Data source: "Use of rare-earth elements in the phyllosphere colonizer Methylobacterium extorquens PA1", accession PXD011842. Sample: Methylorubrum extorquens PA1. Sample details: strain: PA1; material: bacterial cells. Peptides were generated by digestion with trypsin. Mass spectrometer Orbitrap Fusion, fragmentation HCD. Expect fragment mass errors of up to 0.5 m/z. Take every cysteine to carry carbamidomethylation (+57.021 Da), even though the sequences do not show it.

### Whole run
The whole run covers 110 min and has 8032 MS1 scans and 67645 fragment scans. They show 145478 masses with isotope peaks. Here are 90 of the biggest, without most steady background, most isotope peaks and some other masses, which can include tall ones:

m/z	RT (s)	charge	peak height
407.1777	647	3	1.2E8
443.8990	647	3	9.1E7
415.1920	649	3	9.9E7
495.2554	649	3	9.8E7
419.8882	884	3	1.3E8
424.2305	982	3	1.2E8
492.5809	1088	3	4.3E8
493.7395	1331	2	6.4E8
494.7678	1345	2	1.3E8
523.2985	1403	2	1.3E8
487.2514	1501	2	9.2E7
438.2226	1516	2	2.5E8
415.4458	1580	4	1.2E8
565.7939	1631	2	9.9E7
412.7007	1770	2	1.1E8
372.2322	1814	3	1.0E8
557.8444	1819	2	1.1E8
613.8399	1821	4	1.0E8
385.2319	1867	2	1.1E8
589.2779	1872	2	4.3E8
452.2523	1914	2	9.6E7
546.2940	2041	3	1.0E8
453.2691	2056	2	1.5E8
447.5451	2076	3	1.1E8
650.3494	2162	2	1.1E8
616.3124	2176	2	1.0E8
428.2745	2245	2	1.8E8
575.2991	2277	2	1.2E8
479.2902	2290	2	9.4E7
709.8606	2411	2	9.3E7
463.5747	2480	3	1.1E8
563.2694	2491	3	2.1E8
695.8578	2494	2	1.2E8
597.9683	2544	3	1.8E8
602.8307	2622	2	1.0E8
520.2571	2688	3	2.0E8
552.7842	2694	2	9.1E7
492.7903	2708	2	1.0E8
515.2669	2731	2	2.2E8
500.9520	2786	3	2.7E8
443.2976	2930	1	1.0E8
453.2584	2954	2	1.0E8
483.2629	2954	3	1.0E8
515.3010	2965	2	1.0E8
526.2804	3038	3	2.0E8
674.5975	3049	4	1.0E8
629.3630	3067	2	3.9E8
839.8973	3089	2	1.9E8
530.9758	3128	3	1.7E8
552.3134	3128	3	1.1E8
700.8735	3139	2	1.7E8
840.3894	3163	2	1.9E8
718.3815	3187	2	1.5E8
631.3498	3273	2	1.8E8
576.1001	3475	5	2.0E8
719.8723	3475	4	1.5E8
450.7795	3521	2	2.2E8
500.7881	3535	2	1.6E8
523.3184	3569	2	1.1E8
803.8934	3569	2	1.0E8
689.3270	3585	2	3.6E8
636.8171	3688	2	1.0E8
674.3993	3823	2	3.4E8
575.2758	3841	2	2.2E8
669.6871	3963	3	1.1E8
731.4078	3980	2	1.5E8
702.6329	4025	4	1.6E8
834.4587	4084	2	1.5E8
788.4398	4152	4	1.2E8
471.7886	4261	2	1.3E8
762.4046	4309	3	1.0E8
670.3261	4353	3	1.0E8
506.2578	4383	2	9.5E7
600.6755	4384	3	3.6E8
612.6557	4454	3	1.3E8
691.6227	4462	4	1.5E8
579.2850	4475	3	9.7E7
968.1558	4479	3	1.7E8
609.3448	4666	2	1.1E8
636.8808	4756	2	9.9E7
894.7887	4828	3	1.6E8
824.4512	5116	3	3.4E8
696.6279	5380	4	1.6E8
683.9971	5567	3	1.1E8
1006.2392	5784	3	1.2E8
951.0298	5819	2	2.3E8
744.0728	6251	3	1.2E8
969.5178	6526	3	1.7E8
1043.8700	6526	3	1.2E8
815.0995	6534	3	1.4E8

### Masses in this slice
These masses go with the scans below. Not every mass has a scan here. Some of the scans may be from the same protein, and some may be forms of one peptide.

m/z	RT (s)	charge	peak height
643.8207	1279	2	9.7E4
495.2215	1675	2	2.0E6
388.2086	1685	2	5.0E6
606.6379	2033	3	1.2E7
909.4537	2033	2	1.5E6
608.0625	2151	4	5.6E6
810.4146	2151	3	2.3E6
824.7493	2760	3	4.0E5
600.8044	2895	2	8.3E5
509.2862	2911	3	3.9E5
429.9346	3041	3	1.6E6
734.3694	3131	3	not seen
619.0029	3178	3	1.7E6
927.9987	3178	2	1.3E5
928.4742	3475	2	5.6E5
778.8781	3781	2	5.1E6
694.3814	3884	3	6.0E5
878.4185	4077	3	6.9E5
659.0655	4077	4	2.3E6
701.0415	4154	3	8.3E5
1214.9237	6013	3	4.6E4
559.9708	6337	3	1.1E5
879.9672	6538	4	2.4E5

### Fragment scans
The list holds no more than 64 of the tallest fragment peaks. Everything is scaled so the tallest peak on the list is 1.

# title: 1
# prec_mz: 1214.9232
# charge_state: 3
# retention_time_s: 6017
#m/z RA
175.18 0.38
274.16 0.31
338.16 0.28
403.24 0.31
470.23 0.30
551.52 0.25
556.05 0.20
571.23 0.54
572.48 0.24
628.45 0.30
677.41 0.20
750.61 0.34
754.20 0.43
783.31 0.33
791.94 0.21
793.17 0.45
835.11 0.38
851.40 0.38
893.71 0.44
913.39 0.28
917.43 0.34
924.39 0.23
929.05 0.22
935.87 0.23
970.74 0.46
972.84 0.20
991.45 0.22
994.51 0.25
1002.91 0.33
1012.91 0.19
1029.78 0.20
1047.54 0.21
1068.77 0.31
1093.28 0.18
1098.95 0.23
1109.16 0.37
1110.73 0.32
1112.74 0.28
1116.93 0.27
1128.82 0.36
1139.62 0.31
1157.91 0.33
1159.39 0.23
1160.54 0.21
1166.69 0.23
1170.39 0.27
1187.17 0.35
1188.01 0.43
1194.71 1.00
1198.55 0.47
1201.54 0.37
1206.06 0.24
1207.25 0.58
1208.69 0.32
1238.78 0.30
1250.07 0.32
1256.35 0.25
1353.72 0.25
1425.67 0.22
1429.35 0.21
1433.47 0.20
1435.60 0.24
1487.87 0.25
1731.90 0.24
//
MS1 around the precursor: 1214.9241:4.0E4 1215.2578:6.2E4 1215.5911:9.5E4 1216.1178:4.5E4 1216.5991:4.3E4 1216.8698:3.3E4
Top hit: RLAETPGLFDGPVYLASGCTLADGACEASLFEVR
ID confidence: 90%
From: NUDIX hydrolase (Mchl_2899, B7KQH4, Methylorubrum extorquens)
Peaks accounted for: b5+ = 571.23 | b16++ = 851.40 | y1+ = 175.18 | y6+ = 750.61 | b11+ = 1157.91 | b19++ = 1002.91 | y9+ = 1110.73 | y2+ = 274.16 | b11-H2O+ = 1139.62 | y3+ = 403.24 | b4+ = 470.23 | y11+ = 1238.78 | y12+ = 1353.72 | y9++ = 556.05 | b13++ or y12++ = 677.41

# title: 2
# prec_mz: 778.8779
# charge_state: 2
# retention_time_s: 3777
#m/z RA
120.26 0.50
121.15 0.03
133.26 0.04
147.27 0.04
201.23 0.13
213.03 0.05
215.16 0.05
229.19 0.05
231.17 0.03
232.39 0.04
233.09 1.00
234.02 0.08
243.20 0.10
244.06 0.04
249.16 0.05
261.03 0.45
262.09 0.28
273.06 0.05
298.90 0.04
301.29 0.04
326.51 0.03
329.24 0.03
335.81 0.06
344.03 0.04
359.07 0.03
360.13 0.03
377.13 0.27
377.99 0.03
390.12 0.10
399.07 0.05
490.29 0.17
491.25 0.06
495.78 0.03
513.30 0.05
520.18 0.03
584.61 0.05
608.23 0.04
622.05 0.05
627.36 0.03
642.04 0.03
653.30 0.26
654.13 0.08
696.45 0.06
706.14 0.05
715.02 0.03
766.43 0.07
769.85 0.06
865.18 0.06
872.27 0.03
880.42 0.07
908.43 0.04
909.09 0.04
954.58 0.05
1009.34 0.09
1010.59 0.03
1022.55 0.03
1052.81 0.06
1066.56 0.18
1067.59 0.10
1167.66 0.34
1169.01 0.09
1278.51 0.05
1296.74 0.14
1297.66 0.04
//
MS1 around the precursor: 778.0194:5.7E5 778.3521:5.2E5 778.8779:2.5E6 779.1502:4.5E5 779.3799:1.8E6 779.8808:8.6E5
Top hit: FLETGENLYIDDK
ID confidence: 99%
From: Cytochrome c-L (mxaG, A0A2N9AKP1, Methylorubrum extorquens)
Peaks accounted for: a2+ = 233.09 | b2+ = 261.03 | y10+ = 1167.66 | y3+ = 377.13 | y5+ = 653.30 | y9+ = 1066.56 | y4+ = 490.29 | y11+ = 1296.74 | b3+ = 390.12 | b2-H2O+ = 243.20 | y8+ = 1009.34 | y5+ 13C = 654.13 | y7+ = 880.42 | y6+ = 766.43 | p-H2O++ = 769.85 | y1+ = 147.27 | y11+ 13C = 1297.66 | y3-NH3+ = 360.13 | y3+ 13C = 377.99 | y3-H2O+ = 359.07 | a5+ = 520.18

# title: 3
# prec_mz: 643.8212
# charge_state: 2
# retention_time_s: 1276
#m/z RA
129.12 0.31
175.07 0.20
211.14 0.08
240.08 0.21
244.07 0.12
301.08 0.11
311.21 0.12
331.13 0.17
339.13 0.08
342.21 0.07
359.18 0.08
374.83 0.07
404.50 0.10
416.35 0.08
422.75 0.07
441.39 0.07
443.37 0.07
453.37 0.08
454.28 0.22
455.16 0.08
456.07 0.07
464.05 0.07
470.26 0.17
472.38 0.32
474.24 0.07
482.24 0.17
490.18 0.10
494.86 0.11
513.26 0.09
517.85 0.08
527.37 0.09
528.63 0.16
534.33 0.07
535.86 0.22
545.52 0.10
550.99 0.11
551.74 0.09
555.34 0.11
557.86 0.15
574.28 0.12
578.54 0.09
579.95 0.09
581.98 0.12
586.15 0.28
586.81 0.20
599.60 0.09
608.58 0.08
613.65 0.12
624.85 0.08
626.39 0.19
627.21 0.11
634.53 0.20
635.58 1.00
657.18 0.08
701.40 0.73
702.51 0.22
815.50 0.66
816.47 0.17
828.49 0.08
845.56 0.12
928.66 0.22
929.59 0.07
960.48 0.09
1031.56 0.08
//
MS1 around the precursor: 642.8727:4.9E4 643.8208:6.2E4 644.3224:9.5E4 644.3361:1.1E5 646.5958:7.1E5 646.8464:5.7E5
Top hit: DDKLNPGEAATR
ID confidence: 99%
From: ABC transporter substrate-binding protein (KEC54_07240, A0A2N9AVN4, Methylorubrum extorquens)
Peaks accounted for: y7+ = 701.40 | y8+ = 815.50 | b4+ = 472.38 | y9+ = 928.66 | b4-H2O+ = 454.28 | y7+ 13C = 702.51 | y1+ = 175.07 | y8+ 13C = 816.47 | a3+ = 331.13 | b3+ = 359.18 | y9+ 13C = 929.59

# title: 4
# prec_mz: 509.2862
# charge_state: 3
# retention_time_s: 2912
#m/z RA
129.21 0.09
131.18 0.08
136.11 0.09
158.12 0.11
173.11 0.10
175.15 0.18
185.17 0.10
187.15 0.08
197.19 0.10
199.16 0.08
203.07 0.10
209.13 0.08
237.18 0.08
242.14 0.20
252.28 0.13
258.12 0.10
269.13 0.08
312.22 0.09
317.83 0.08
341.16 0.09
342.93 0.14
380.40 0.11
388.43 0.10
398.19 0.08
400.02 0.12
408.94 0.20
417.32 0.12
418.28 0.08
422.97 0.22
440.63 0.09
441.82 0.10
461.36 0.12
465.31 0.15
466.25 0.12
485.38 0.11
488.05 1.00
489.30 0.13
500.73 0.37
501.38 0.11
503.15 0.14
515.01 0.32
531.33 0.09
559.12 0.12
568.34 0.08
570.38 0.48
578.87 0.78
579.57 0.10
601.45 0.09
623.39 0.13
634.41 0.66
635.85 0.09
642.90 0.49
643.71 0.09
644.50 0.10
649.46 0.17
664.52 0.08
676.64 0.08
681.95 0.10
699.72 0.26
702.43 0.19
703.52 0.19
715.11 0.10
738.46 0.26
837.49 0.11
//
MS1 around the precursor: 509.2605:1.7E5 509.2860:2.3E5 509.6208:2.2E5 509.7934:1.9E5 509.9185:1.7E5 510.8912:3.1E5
Top hit: GALQQVLVVDDGRR
ID confidence: 99%
From: Response regulatory domain-containing protein (BK022_15055, A0A1S1P7Z8, Methylorubrum extorquens)
Peaks accounted for: y10++ = 578.87 | y11++ = 642.90 | y9++ = 515.01 | y12++ = 699.72 | b3+ = 242.14 | y7++ = 408.94 | y1+ = 175.15 | y8++ = 465.31 | y4+ = 503.15 | y4++ = 252.28 | y1-NH3+ = 158.12 | y3+ = 388.43 | b13++ = 676.64

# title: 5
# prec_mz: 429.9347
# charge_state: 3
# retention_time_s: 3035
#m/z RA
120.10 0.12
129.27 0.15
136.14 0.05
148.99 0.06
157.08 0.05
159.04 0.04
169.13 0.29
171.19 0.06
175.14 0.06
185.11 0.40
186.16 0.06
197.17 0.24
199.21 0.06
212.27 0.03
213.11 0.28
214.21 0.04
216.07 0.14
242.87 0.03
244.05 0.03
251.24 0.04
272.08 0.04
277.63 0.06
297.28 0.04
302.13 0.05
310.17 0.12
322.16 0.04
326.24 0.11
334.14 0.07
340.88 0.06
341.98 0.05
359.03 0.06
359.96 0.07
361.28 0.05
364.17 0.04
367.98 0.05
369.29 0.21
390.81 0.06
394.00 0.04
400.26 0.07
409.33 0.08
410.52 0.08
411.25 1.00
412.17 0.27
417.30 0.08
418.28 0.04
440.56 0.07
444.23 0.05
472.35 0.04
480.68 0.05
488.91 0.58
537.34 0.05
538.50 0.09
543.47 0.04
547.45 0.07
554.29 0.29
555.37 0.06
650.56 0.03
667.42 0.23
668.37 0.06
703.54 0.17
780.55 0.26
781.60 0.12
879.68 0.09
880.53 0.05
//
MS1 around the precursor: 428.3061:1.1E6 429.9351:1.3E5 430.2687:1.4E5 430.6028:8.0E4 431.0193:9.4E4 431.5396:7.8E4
Top hit: IVVPVLLHNQR
ID confidence: 99%
From: ABC transporter substrate-binding protein (KEC54_07240, A0A2N9AVN4, Methylorubrum extorquens)
Peaks accounted for: y8++ = 488.91 | a2+ = 185.11 | y4+ = 554.29 | b2+ = 213.11 | y6+ = 780.55 | y5+ = 667.42 | y6+ 13C = 781.60 | y7+ = 879.68 | y9++ = 538.50 | b4+ = 409.33 | y3+ = 417.30 | y3-NH3+ = 400.26 | y5+ 13C = 668.37 | y1+ = 175.14 | y4+ 13C = 555.37 | y6++ = 390.81 | y7+ 13C = 880.53 | y4-NH3+ = 537.34

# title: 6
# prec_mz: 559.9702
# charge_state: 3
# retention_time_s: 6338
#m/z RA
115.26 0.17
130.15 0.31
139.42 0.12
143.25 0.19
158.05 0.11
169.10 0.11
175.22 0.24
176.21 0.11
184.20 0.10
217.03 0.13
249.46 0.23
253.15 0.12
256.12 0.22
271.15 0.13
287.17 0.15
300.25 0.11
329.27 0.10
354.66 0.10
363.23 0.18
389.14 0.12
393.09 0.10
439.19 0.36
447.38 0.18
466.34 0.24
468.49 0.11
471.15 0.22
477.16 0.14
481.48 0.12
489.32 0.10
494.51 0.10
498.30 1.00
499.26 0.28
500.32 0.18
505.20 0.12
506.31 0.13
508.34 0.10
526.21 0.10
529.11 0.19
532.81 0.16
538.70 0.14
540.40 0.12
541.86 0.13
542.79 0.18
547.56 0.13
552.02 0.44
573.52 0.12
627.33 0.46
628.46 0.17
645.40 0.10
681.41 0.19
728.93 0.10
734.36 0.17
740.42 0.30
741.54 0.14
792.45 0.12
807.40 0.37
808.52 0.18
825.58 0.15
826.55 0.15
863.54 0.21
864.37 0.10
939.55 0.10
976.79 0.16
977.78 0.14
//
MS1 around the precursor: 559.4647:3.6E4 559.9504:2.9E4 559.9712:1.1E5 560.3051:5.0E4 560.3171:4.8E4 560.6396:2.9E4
Top hit: DHDAIWSILEPILR
ID confidence: 99%
From: GCN5-related N-acetyltransferase (TK0001_1528, A0A2N9ALU9, Methylorubrum extorquens)
Peaks accounted for: y4+ = 498.30 | y5+ = 627.33 | b5+ = 552.02 | b4+ = 439.19 | y6+ = 740.42 | y4+ 13C = 499.26 | y1+ = 175.22 | y5+ 13C = 628.46 | y6+ 13C = 741.54 | y2-NH3+ = 271.15 | b2+ = 253.15 | y1-NH3+ = 158.05 | b9++ = 526.21

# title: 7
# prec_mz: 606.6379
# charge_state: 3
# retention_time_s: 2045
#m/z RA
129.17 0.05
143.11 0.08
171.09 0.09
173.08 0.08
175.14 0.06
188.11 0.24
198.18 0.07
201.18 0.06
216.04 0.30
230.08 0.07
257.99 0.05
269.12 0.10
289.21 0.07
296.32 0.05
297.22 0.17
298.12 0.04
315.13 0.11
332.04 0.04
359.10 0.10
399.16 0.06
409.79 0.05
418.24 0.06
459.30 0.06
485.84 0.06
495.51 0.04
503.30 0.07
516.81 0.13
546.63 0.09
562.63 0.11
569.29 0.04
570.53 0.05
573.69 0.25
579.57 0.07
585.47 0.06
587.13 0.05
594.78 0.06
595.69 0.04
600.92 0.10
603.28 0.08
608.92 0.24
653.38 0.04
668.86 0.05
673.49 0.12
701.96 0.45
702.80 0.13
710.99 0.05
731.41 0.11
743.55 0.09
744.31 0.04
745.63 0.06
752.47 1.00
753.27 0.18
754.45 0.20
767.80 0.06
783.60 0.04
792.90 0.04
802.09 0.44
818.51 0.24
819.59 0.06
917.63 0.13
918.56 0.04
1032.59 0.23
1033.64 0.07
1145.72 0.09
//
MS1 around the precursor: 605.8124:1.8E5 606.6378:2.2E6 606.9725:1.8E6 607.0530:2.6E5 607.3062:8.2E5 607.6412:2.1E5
Top hit: NTVTGEALDVSQGKEGGR
ID confidence: 99%
From: Cytochrome c-L (mxaG, A0A2N9AKP1, Methylorubrum extorquens)
Peaks accounted for: y15++ = 752.47 | y14++ = 701.96 | y16++ = 802.09 | b2+ = 216.04 | y11++ = 573.69 | a2+ = 188.11 | y8+ = 818.51 | y10+ = 1032.59 | b3-H2O+ = 297.22 | y10++ = 516.81 | y9+ = 917.63 | b7+ or y13++ = 673.49 | y7+ = 731.41 | b3+ = 315.13 | p-H2O+++ = 600.92 | y5+ = 546.63 | y11+ = 1145.72 | y15-H2O++ = 743.55 | y6+ = 603.28 | y10+ 13C = 1033.64 | b2-H2O+ = 198.18 | y3+ = 289.21 | y9++ = 459.30 | y8+ 13C = 819.59 | y1+ = 175.14 | y4+ = 418.24 | y8++ = 409.79 | y9+ 13C = 918.56

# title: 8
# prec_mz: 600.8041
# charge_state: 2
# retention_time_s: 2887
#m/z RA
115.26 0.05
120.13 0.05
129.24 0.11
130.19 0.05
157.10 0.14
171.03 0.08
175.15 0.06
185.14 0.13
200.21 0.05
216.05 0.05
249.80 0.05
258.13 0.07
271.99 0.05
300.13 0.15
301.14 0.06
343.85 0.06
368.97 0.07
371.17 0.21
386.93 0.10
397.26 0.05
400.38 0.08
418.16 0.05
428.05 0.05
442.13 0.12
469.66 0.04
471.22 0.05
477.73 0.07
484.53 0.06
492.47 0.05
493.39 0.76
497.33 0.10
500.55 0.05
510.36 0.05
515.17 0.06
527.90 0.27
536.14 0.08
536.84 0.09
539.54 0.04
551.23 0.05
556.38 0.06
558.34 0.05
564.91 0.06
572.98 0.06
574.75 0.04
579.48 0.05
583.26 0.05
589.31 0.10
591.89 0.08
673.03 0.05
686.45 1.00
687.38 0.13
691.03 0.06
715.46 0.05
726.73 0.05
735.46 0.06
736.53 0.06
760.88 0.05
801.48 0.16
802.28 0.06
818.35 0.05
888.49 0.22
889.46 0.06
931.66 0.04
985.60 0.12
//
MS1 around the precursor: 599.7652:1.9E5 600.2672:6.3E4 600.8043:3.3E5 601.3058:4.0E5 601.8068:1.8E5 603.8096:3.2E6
Top hit: AGSPSDPFAPVR
ID confidence: 99%
From: LUD domain-containing protein (KEC54_14755, A0AAX3W8V6, Methylorubrum extorquens)
Peaks accounted for: y6+ = 686.45 | y9++ = 493.39 | y10-H2O++ = 527.90 | y8+ = 888.49 | y3+ = 371.17 | y7+ = 801.48 | y1-H2O+ = 157.10 | y6+ 13C = 687.38 | y9+ = 985.60 | y4+ = 442.13 | b2+ = 129.24 | y5+ = 589.31 | b6-H2O+ = 497.33 | y10++ = 536.84 | p-H2O++ = 591.89 | b5+ = 400.38 | y1+ = 175.15 | y7+ 13C = 802.28 | y8+ 13C = 889.46 | b6+ = 515.17 | b3+ = 216.05 | Imm-F = 120.13

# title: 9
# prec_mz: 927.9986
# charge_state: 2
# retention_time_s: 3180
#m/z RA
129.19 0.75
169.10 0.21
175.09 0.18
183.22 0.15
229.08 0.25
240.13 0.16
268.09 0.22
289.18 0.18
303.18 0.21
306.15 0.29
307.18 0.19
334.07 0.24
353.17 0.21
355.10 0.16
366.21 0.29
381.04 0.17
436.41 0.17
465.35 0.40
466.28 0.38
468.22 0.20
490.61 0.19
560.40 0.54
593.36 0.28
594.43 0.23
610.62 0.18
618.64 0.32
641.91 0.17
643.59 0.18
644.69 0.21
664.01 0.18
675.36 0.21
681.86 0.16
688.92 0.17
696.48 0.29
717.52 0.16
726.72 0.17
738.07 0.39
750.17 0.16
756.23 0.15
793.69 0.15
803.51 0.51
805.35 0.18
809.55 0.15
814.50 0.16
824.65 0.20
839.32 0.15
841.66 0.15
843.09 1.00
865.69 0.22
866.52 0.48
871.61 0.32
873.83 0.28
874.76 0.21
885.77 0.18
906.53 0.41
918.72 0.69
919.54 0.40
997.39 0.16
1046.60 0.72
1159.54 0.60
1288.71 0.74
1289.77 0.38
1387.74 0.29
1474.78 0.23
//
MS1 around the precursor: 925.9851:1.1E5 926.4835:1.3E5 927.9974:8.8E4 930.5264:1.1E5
Top hit: LGPLSVEIQDKDSAVGAR
ID confidence: 99%
From: Uncharacterized protein (BK022_08050, A0A1S1P745, Methylorubrum extorquens)
Peaks accounted for: y16++ = 843.09 | y12+ = 1288.71 | y10+ = 1046.60 | y11+ = 1159.54 | y6+ = 560.40 | y8+ = 803.51 | y14++ = 738.07 | y12+ 13C = 1289.77 | y17++ = 871.61 | b7+ = 696.48 | y13+ = 1387.74 | y14+ = 1474.78 | b3+ = 268.09 | y3+ = 303.18 | y7+ = 675.36 | b5+ = 468.22 | y1+ = 175.09 | a3+ = 240.13 | b8+ = 809.55

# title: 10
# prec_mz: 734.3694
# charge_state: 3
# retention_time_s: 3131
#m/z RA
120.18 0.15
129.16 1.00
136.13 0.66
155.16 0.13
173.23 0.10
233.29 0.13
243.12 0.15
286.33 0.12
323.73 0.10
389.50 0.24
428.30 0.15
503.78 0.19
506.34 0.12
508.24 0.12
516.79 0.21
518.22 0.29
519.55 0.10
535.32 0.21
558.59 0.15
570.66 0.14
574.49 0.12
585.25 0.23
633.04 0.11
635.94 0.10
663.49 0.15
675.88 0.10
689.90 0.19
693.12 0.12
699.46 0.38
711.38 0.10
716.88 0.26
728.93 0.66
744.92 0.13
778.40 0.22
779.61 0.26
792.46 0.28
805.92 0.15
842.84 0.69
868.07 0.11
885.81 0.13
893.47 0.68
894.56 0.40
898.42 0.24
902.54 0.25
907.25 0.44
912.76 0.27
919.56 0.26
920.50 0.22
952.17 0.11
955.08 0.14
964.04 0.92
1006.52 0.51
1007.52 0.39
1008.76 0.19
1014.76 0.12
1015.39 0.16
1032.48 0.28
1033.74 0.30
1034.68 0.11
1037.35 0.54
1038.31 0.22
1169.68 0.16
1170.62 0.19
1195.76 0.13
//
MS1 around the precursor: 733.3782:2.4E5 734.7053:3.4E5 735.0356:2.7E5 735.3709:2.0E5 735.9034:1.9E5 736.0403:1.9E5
Top hit: KFLETGENLYIDDKSCLR
ID confidence: 99%
From: Cytochrome c-L (mxaG, A0A2N9AKP1, Methylorubrum extorquens)
Peaks accounted for: y14++ = 842.84 | y7+ = 893.47 | Imm-Y = 136.13 | y17++ = 1037.35 | y8+ = 1006.52 | y15++ = 907.25 | y7+ 13C = 894.56 | y8+ 13C = 1007.52 | b4+ or y4-NH3+ = 518.22 | b9+ = 1032.48 | b8+ = 919.56 | b8-NH3+ = 902.54 | y9++ = 585.25 | y6+ = 778.40 | b9++ = 516.79 | y4+ = 535.32 | y9+ = 1169.68 | Imm-F = 120.18 | y5+ = 663.49 | b10+ = 1195.76

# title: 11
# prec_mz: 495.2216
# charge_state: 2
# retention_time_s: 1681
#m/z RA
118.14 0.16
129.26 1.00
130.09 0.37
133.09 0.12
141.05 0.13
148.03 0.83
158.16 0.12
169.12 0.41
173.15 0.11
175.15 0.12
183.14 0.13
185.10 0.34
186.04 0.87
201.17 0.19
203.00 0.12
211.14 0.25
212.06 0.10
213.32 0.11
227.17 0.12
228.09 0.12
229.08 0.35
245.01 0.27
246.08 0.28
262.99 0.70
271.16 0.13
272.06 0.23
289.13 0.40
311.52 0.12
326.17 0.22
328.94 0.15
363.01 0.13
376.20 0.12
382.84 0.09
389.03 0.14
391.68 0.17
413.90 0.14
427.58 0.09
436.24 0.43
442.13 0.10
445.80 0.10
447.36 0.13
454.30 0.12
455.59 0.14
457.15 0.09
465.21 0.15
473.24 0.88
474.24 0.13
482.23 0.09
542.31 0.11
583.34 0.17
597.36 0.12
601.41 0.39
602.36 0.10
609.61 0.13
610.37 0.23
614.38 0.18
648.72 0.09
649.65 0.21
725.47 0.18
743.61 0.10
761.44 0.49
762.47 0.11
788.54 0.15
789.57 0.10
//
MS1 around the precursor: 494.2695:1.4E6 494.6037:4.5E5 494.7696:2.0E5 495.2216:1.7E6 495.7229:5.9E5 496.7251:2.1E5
Top hit: [Carbamyl]-GQCKPLDE
ID confidence: 85%
From: Cytochrome c-L (mxaG, A0A2N9AKP1, Methylorubrum extorquens)
Peaks accounted for: y4+ = 473.24 | y1+ = 148.03 | y2+ = 262.99 | y6+ = 761.44 | y5+ = 601.41 | b2+ = 229.08 | b2-H2O+ = 211.14 | a2+ = 201.17 | b5+ = 614.38 | b3+ = 389.03 | y4+ 13C = 474.24 | y3+ = 376.20 | y6+ 13C = 762.47 | y5+ 13C = 602.36

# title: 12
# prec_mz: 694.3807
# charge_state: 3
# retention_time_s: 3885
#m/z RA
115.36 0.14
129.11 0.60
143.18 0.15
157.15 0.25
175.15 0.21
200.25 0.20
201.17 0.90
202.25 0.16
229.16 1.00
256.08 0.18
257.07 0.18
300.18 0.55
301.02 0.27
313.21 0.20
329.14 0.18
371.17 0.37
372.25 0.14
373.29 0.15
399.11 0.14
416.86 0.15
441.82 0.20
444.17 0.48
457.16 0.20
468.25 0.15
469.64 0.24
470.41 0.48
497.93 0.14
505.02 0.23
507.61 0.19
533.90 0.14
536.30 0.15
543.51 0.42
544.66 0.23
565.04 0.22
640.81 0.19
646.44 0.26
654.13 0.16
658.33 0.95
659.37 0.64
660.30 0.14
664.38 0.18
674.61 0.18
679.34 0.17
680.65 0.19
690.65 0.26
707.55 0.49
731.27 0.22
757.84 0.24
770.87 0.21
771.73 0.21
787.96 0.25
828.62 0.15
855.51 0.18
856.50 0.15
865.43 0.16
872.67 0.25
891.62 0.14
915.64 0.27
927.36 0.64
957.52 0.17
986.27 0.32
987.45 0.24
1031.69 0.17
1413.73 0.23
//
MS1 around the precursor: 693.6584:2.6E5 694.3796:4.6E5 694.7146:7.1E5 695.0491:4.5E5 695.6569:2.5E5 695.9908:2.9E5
Top hit: DLAAVAKPTEVNDVDVAVVR
ID confidence: 99%
From: LUD domain-containing protein (KEC54_14755, A0AAX3W8V6, Methylorubrum extorquens)
Peaks accounted for: b2+ = 229.16 | y6+ or y12++ = 658.33 | a2+ = 201.17 | y18++ = 927.36 | b3+ = 300.18 | y4+ = 444.17 | b5+ = 470.41 | y5+ or y10++ = 543.51 | b4+ = 371.17 | y9+ = 986.27 | y1-H2O+ = 157.15 | y8+ = 872.67 | y9+ 13C = 987.45 | y14++ = 770.87 | y1+ = 175.15 | y3+ = 373.29 | y17++ = 891.62

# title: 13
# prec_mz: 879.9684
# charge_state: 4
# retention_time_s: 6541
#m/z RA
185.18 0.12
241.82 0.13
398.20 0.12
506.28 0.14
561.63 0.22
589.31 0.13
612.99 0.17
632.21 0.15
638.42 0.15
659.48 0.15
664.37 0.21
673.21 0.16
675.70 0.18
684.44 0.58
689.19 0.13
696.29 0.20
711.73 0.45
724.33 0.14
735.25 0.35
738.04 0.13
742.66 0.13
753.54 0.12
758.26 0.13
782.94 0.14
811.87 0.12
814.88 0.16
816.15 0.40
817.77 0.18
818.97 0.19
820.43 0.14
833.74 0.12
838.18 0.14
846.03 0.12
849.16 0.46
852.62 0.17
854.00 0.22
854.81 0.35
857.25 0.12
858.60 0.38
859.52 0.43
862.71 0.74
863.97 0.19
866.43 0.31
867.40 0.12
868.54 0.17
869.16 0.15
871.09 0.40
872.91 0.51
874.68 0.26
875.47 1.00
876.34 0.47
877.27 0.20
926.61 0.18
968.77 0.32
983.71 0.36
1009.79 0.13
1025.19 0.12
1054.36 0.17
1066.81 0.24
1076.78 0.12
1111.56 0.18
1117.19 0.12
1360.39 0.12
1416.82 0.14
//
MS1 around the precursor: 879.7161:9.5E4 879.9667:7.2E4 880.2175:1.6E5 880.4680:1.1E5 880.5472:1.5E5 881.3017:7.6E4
Top hit: KKLSGDFNEANDAFIDAVLTALQAGEIPLDLAR isolated at M+1
ID confidence: 45%
From: Uncharacterized protein (KEC54_07720, A0AAX3WN26, Methylorubrum extorquens), if the peptide is right
Peaks accounted for: p-H2O++++ = 875.47 | y6+ = 684.44 | y9+ = 983.71 | b18++ = 968.77 | b21++ = 1111.56 | y8+ = 926.61 | b27++ = 1416.82 | b26++ = 1360.39 | b19++ = 1025.19

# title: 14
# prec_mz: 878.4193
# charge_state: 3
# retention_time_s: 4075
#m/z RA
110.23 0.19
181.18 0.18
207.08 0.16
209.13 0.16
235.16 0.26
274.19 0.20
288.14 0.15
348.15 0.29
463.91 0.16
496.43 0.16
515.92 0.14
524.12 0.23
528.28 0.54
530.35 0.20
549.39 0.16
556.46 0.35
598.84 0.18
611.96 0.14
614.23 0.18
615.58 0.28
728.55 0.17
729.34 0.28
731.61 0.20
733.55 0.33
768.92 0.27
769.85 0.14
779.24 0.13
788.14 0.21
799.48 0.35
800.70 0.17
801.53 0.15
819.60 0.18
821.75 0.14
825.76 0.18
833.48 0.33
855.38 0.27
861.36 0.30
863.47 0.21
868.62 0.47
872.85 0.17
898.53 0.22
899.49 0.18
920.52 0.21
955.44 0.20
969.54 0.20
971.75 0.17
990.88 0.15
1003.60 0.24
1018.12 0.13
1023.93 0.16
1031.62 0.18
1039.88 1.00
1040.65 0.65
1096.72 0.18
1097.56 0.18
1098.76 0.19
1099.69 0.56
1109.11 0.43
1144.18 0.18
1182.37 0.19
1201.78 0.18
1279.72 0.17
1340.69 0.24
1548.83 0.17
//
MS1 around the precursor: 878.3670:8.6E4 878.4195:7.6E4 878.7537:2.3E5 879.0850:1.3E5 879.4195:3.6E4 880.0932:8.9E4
Top hit: AYLAHPVAMMHADGAQAVANYFER
ID confidence: 99%
From: Uncharacterized protein (KEC54_07720, A0AAX3WN26, Methylorubrum extorquens)
Peaks accounted for: y19++ = 1039.88 | b17++ = 868.62 | b5+ = 556.46 | y6+ = 799.48 | b14++ = 733.55 | b3+ = 348.15 | b15++ = 768.92 | b2+ = 235.16 | y12+ = 1340.69 | y7+ = 898.53 | y8+ = 969.54 | Imm-H = 110.23 | y4+ = 614.23 | y9+ = 1097.56 | p-H2O+++ = 872.85 | y14+ = 1548.83 | b21+++ or y5+ = 728.55 | y9++ = 549.39 | y18++ = 990.88 | b11++ = 611.96

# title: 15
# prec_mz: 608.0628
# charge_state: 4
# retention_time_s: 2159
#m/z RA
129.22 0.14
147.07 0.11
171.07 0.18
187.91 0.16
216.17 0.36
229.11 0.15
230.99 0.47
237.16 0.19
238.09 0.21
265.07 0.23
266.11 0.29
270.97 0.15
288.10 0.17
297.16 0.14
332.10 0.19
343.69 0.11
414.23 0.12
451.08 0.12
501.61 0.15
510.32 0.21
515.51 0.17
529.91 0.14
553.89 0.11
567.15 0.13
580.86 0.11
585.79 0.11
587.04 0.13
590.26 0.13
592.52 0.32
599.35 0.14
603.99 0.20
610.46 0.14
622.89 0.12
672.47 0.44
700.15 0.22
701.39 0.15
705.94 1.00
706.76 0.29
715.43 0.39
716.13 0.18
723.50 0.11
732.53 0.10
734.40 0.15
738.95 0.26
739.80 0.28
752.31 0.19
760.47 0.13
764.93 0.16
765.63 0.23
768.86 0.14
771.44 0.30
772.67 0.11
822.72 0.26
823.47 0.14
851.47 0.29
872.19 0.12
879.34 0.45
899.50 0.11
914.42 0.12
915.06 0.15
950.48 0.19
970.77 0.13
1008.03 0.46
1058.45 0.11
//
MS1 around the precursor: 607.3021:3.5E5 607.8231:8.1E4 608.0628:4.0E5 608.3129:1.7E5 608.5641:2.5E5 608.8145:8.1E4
Compared with scan 7, the neutral mass is about 611.33 Da heavier. Recurring here: that scan's b2+. Shifted by that mass, divided by the ion's charge: that scan's y8++ to 715.43 (y14++ here), y9++ to 764.93 (y15++ here), y11++ to 879.34 (y17++ here).
Top hit: NTVTGEALDVSQGKEGGRDTPAVK
ID confidence: 99%
From: Cytochrome c-L (mxaG, A0A2N9AKP1, Methylorubrum extorquens)
Peaks accounted for: y21+++ = 705.94 | y17++ = 879.34 | y14++ = 715.43 | b2+ = 216.17 | y16++ or b17++ = 822.72 | y22+++ = 738.95 | y5+ or y10++ = 515.51 | y15++ = 764.93 | y2-NH3+ = 229.11 | b3-H2O+ = 297.16 | y18++ = 914.42 | y4+ = 414.23 | y1+ = 147.07

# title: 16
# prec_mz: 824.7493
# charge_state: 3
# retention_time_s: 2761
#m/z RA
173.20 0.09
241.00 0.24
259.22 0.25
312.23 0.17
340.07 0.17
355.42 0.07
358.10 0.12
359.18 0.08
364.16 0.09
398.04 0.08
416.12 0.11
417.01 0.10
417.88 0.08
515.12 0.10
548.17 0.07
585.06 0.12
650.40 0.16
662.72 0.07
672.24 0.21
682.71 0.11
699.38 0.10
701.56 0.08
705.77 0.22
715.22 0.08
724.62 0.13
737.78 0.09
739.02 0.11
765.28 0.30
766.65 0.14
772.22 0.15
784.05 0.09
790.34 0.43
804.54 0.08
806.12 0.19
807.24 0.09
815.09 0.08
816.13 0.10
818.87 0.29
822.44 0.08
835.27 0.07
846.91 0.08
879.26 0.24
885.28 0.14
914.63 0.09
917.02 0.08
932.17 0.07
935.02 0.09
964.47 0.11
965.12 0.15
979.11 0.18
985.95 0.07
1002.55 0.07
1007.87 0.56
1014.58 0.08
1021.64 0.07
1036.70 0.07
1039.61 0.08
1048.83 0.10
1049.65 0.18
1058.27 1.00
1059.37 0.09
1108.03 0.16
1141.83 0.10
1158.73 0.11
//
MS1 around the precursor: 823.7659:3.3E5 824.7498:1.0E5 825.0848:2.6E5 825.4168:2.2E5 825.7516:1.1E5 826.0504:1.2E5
Top hit: [Carbamyl]-NTVTGEALDVSQGKEGGRDTPAVK
ID confidence: 35%
From: Cytochrome c-L (mxaG, A0A2N9AKP1, Methylorubrum extorquens), if the peptide is right
Peaks accounted for: y21++ = 1058.27 | y20++ = 1007.87 | y15++ = 765.28 | p-H2O+++ = 818.87 | b2+ = 259.22 | y17++ = 879.26 | b2-H2O+ = 241.00 | y13++ or y20+++ = 672.24 | y19++ = 979.11 | b3-H2O+ = 340.07 | y22++ = 1108.03 | b3+ = 358.10 | y22+++ = 739.02 | b7-NH3+ = 699.38 | y5+ or y10++ = 515.12 | y18++ = 914.63 | y16++ = 822.44

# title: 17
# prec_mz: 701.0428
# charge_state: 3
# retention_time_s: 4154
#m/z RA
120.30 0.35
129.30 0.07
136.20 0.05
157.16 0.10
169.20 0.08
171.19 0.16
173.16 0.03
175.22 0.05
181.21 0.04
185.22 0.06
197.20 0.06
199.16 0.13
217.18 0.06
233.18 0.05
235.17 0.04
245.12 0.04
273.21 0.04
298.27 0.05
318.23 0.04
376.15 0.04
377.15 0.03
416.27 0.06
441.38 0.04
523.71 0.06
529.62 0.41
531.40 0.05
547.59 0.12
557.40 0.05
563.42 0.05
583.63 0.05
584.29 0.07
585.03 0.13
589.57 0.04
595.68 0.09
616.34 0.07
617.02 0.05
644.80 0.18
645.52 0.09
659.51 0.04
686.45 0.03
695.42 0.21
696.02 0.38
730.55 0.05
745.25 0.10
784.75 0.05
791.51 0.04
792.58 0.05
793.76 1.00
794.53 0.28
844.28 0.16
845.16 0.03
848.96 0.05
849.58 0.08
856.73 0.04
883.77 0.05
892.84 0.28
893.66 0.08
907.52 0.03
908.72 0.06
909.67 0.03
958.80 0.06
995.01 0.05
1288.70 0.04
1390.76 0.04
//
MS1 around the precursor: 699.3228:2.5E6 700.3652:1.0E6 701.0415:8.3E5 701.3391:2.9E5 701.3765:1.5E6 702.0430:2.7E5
Top hit: IGFPTPVTGPFGAEAKDQIR
ID confidence: 99%
From: ABC transporter substrate-binding protein (KEC54_07240, A0A2N9AVN4, Methylorubrum extorquens)
Peaks accounted for: y15++ = 793.76 | y15+++ = 529.62 | Imm-F = 120.30 | y17++ = 892.84 | y12++ = 644.80 | b2+ = 171.19 | y16++ = 844.28 | y14++ = 745.25 | y1-H2O+ = 157.16 | y17+++ = 595.68 | y11++ = 616.34 | y3+ = 416.27 | y1+ = 175.22 | y6+ = 730.55 | y4+ = 531.40 | b3+ = 318.23 | y5+ = 659.51 | y12+ = 1288.70 | b18++ = 907.52

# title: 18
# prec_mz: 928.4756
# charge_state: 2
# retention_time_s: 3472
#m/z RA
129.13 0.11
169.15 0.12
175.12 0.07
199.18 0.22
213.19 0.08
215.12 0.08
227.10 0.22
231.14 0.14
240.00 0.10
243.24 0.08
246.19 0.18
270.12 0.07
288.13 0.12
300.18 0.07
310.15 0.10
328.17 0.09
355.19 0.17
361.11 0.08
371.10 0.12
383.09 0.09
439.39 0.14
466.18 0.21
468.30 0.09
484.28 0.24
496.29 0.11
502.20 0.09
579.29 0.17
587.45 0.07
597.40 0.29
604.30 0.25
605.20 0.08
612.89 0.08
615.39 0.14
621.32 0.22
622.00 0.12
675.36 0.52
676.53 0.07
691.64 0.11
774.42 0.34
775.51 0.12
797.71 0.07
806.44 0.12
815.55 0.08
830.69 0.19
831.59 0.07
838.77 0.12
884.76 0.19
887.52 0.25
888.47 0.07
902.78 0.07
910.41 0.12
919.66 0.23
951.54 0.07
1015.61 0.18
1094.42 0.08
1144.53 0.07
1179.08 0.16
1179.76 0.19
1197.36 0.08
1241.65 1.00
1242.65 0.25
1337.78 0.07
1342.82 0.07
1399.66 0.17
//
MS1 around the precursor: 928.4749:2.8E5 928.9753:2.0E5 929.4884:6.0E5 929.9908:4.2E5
Top hit: ILTEGTPEQIVANEDAR
ID confidence: 99%
From: Lipopolysaccharide export system ATP-binding protein LptB (BK022_12820, A0A1S1P8V7, Methylorubrum extorquens)
Peaks accounted for: y11+ = 1241.65 | y6+ = 675.36 | y7+ = 774.42 | b6-H2O+ = 597.40 | y8+ = 887.52 | y11+ 13C = 1242.65 | y5+ = 604.30 | p-H2O++ = 919.66 | b2+ = 227.10 | y11++ = 621.32 | a2+ = 199.18 | y2+ = 246.19 | y9+ = 1015.61 | y13+ = 1399.66 | b4-H2O+ = 439.39 | b6+ = 615.39 | y7+ 13C = 775.51 | b5-H2O+ = 496.29 | b3-H2O+ = 310.15 | b3+ = 328.17 | y15++ = 815.55 | y3+ = 361.11 | y5+ 13C = 605.20 | y8+ 13C = 888.47 | y10+ = 1144.53 | y1+ = 175.12 | b9-H2O+ = 951.54 | a6+ = 587.45 | y6+ 13C = 676.53 | a3+ = 300.18 | y12+ = 1342.82

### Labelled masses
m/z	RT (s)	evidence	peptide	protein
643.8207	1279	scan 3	DDKLNPGEAATR	ABC transporter substrate-binding protein (A0A2N9AVN4)
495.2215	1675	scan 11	[Carbamyl]-GQCKPLDE	mxaG
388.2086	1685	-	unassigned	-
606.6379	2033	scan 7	NTVTGEALDVSQGKEGGR	mxaG
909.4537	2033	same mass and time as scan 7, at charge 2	NTVTGEALDVSQGKEGGR	mxaG
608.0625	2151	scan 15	NTVTGEALDVSQGKEGGRDTPAVK	mxaG
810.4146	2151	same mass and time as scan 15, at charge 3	NTVTGEALDVSQGKEGGRDTPAVK	mxaG
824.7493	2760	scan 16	[Carbamyl]-NTVTGEALDVSQGKEGGRDTPAVK (only a guess)	mxaG, if the peptide is right
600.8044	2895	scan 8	AGSPSDPFAPVR	LUD domain-containing protein (A0AAX3W8V6)
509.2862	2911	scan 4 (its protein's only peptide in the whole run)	GALQQVLVVDDGRR	Response regulatory domain-containing protein (A0A1S1P7Z8) (rests on one peptide)
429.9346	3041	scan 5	IVVPVLLHNQR	ABC transporter substrate-binding protein (A0A2N9AVN4)
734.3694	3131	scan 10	KFLETGENLYIDDKSCLR	mxaG
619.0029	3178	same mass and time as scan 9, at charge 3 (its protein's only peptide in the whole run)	LGPLSVEIQDKDSAVGAR	Uncharacterized protein (A0A1S1P745) (rests on one peptide)
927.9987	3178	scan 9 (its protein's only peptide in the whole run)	LGPLSVEIQDKDSAVGAR	Uncharacterized protein (A0A1S1P745) (rests on one peptide)
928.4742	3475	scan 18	ILTEGTPEQIVANEDAR	Lipopolysaccharide export system ATP-binding protein LptB (A0A1S1P8V7)
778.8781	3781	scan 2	FLETGENLYIDDK	mxaG
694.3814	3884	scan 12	DLAAVAKPTEVNDVDVAVVR	LUD domain-containing protein (A0AAX3W8V6)
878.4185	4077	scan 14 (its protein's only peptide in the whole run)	AYLAHPVAMMHADGAQAVANYFER	Uncharacterized protein (A0AAX3WN26) (rests on one peptide)
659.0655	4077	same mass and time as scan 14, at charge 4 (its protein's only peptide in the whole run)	AYLAHPVAMMHADGAQAVANYFER	Uncharacterized protein (A0AAX3WN26) (rests on one peptide)
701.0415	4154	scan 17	IGFPTPVTGPFGAEAKDQIR	ABC transporter substrate-binding protein (A0A2N9AVN4)
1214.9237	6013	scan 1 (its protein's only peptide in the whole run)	RLAETPGLFDGPVYLASGCTLADGACEASLFEVR	NUDIX hydrolase (B7KQH4) (rests on one peptide)
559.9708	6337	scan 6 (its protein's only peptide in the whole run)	DHDAIWSILEPILR	GCN5-related N-acetyltransferase (A0A2N9ALU9) (rests on one peptide)
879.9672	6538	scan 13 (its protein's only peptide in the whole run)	KKLSGDFNEANDAFIDAVLTALQAGEIPLDLAR isolated at M+1 (only a guess)	Uncharacterized protein (A0AAX3WN26), if the peptide is right (rests on one peptide)

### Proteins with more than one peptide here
- Scans 2, 7, 10, 11 and 15: 5 peptides of Cytochrome c-L (mxaG, A0A2N9AKP1, Methylorubrum extorquens). These scans cover residues 47-88 and 198-205 of its 205 residues. Scan 16 may belong here too.
- Scans 3, 5 and 17: 3 peptides of ABC transporter substrate-binding protein (KEC54_07240, A0A2N9AVN4, Methylorubrum extorquens). These scans cover residues 43-62, 88-99 and 262-272 of its 415 residues.
- Scans 8 and 12: 2 peptides of LUD domain-containing protein (KEC54_14755, A0AAX3W8V6, Methylorubrum extorquens). These scans cover residues 54-65 and 86-105 of its 201 residues.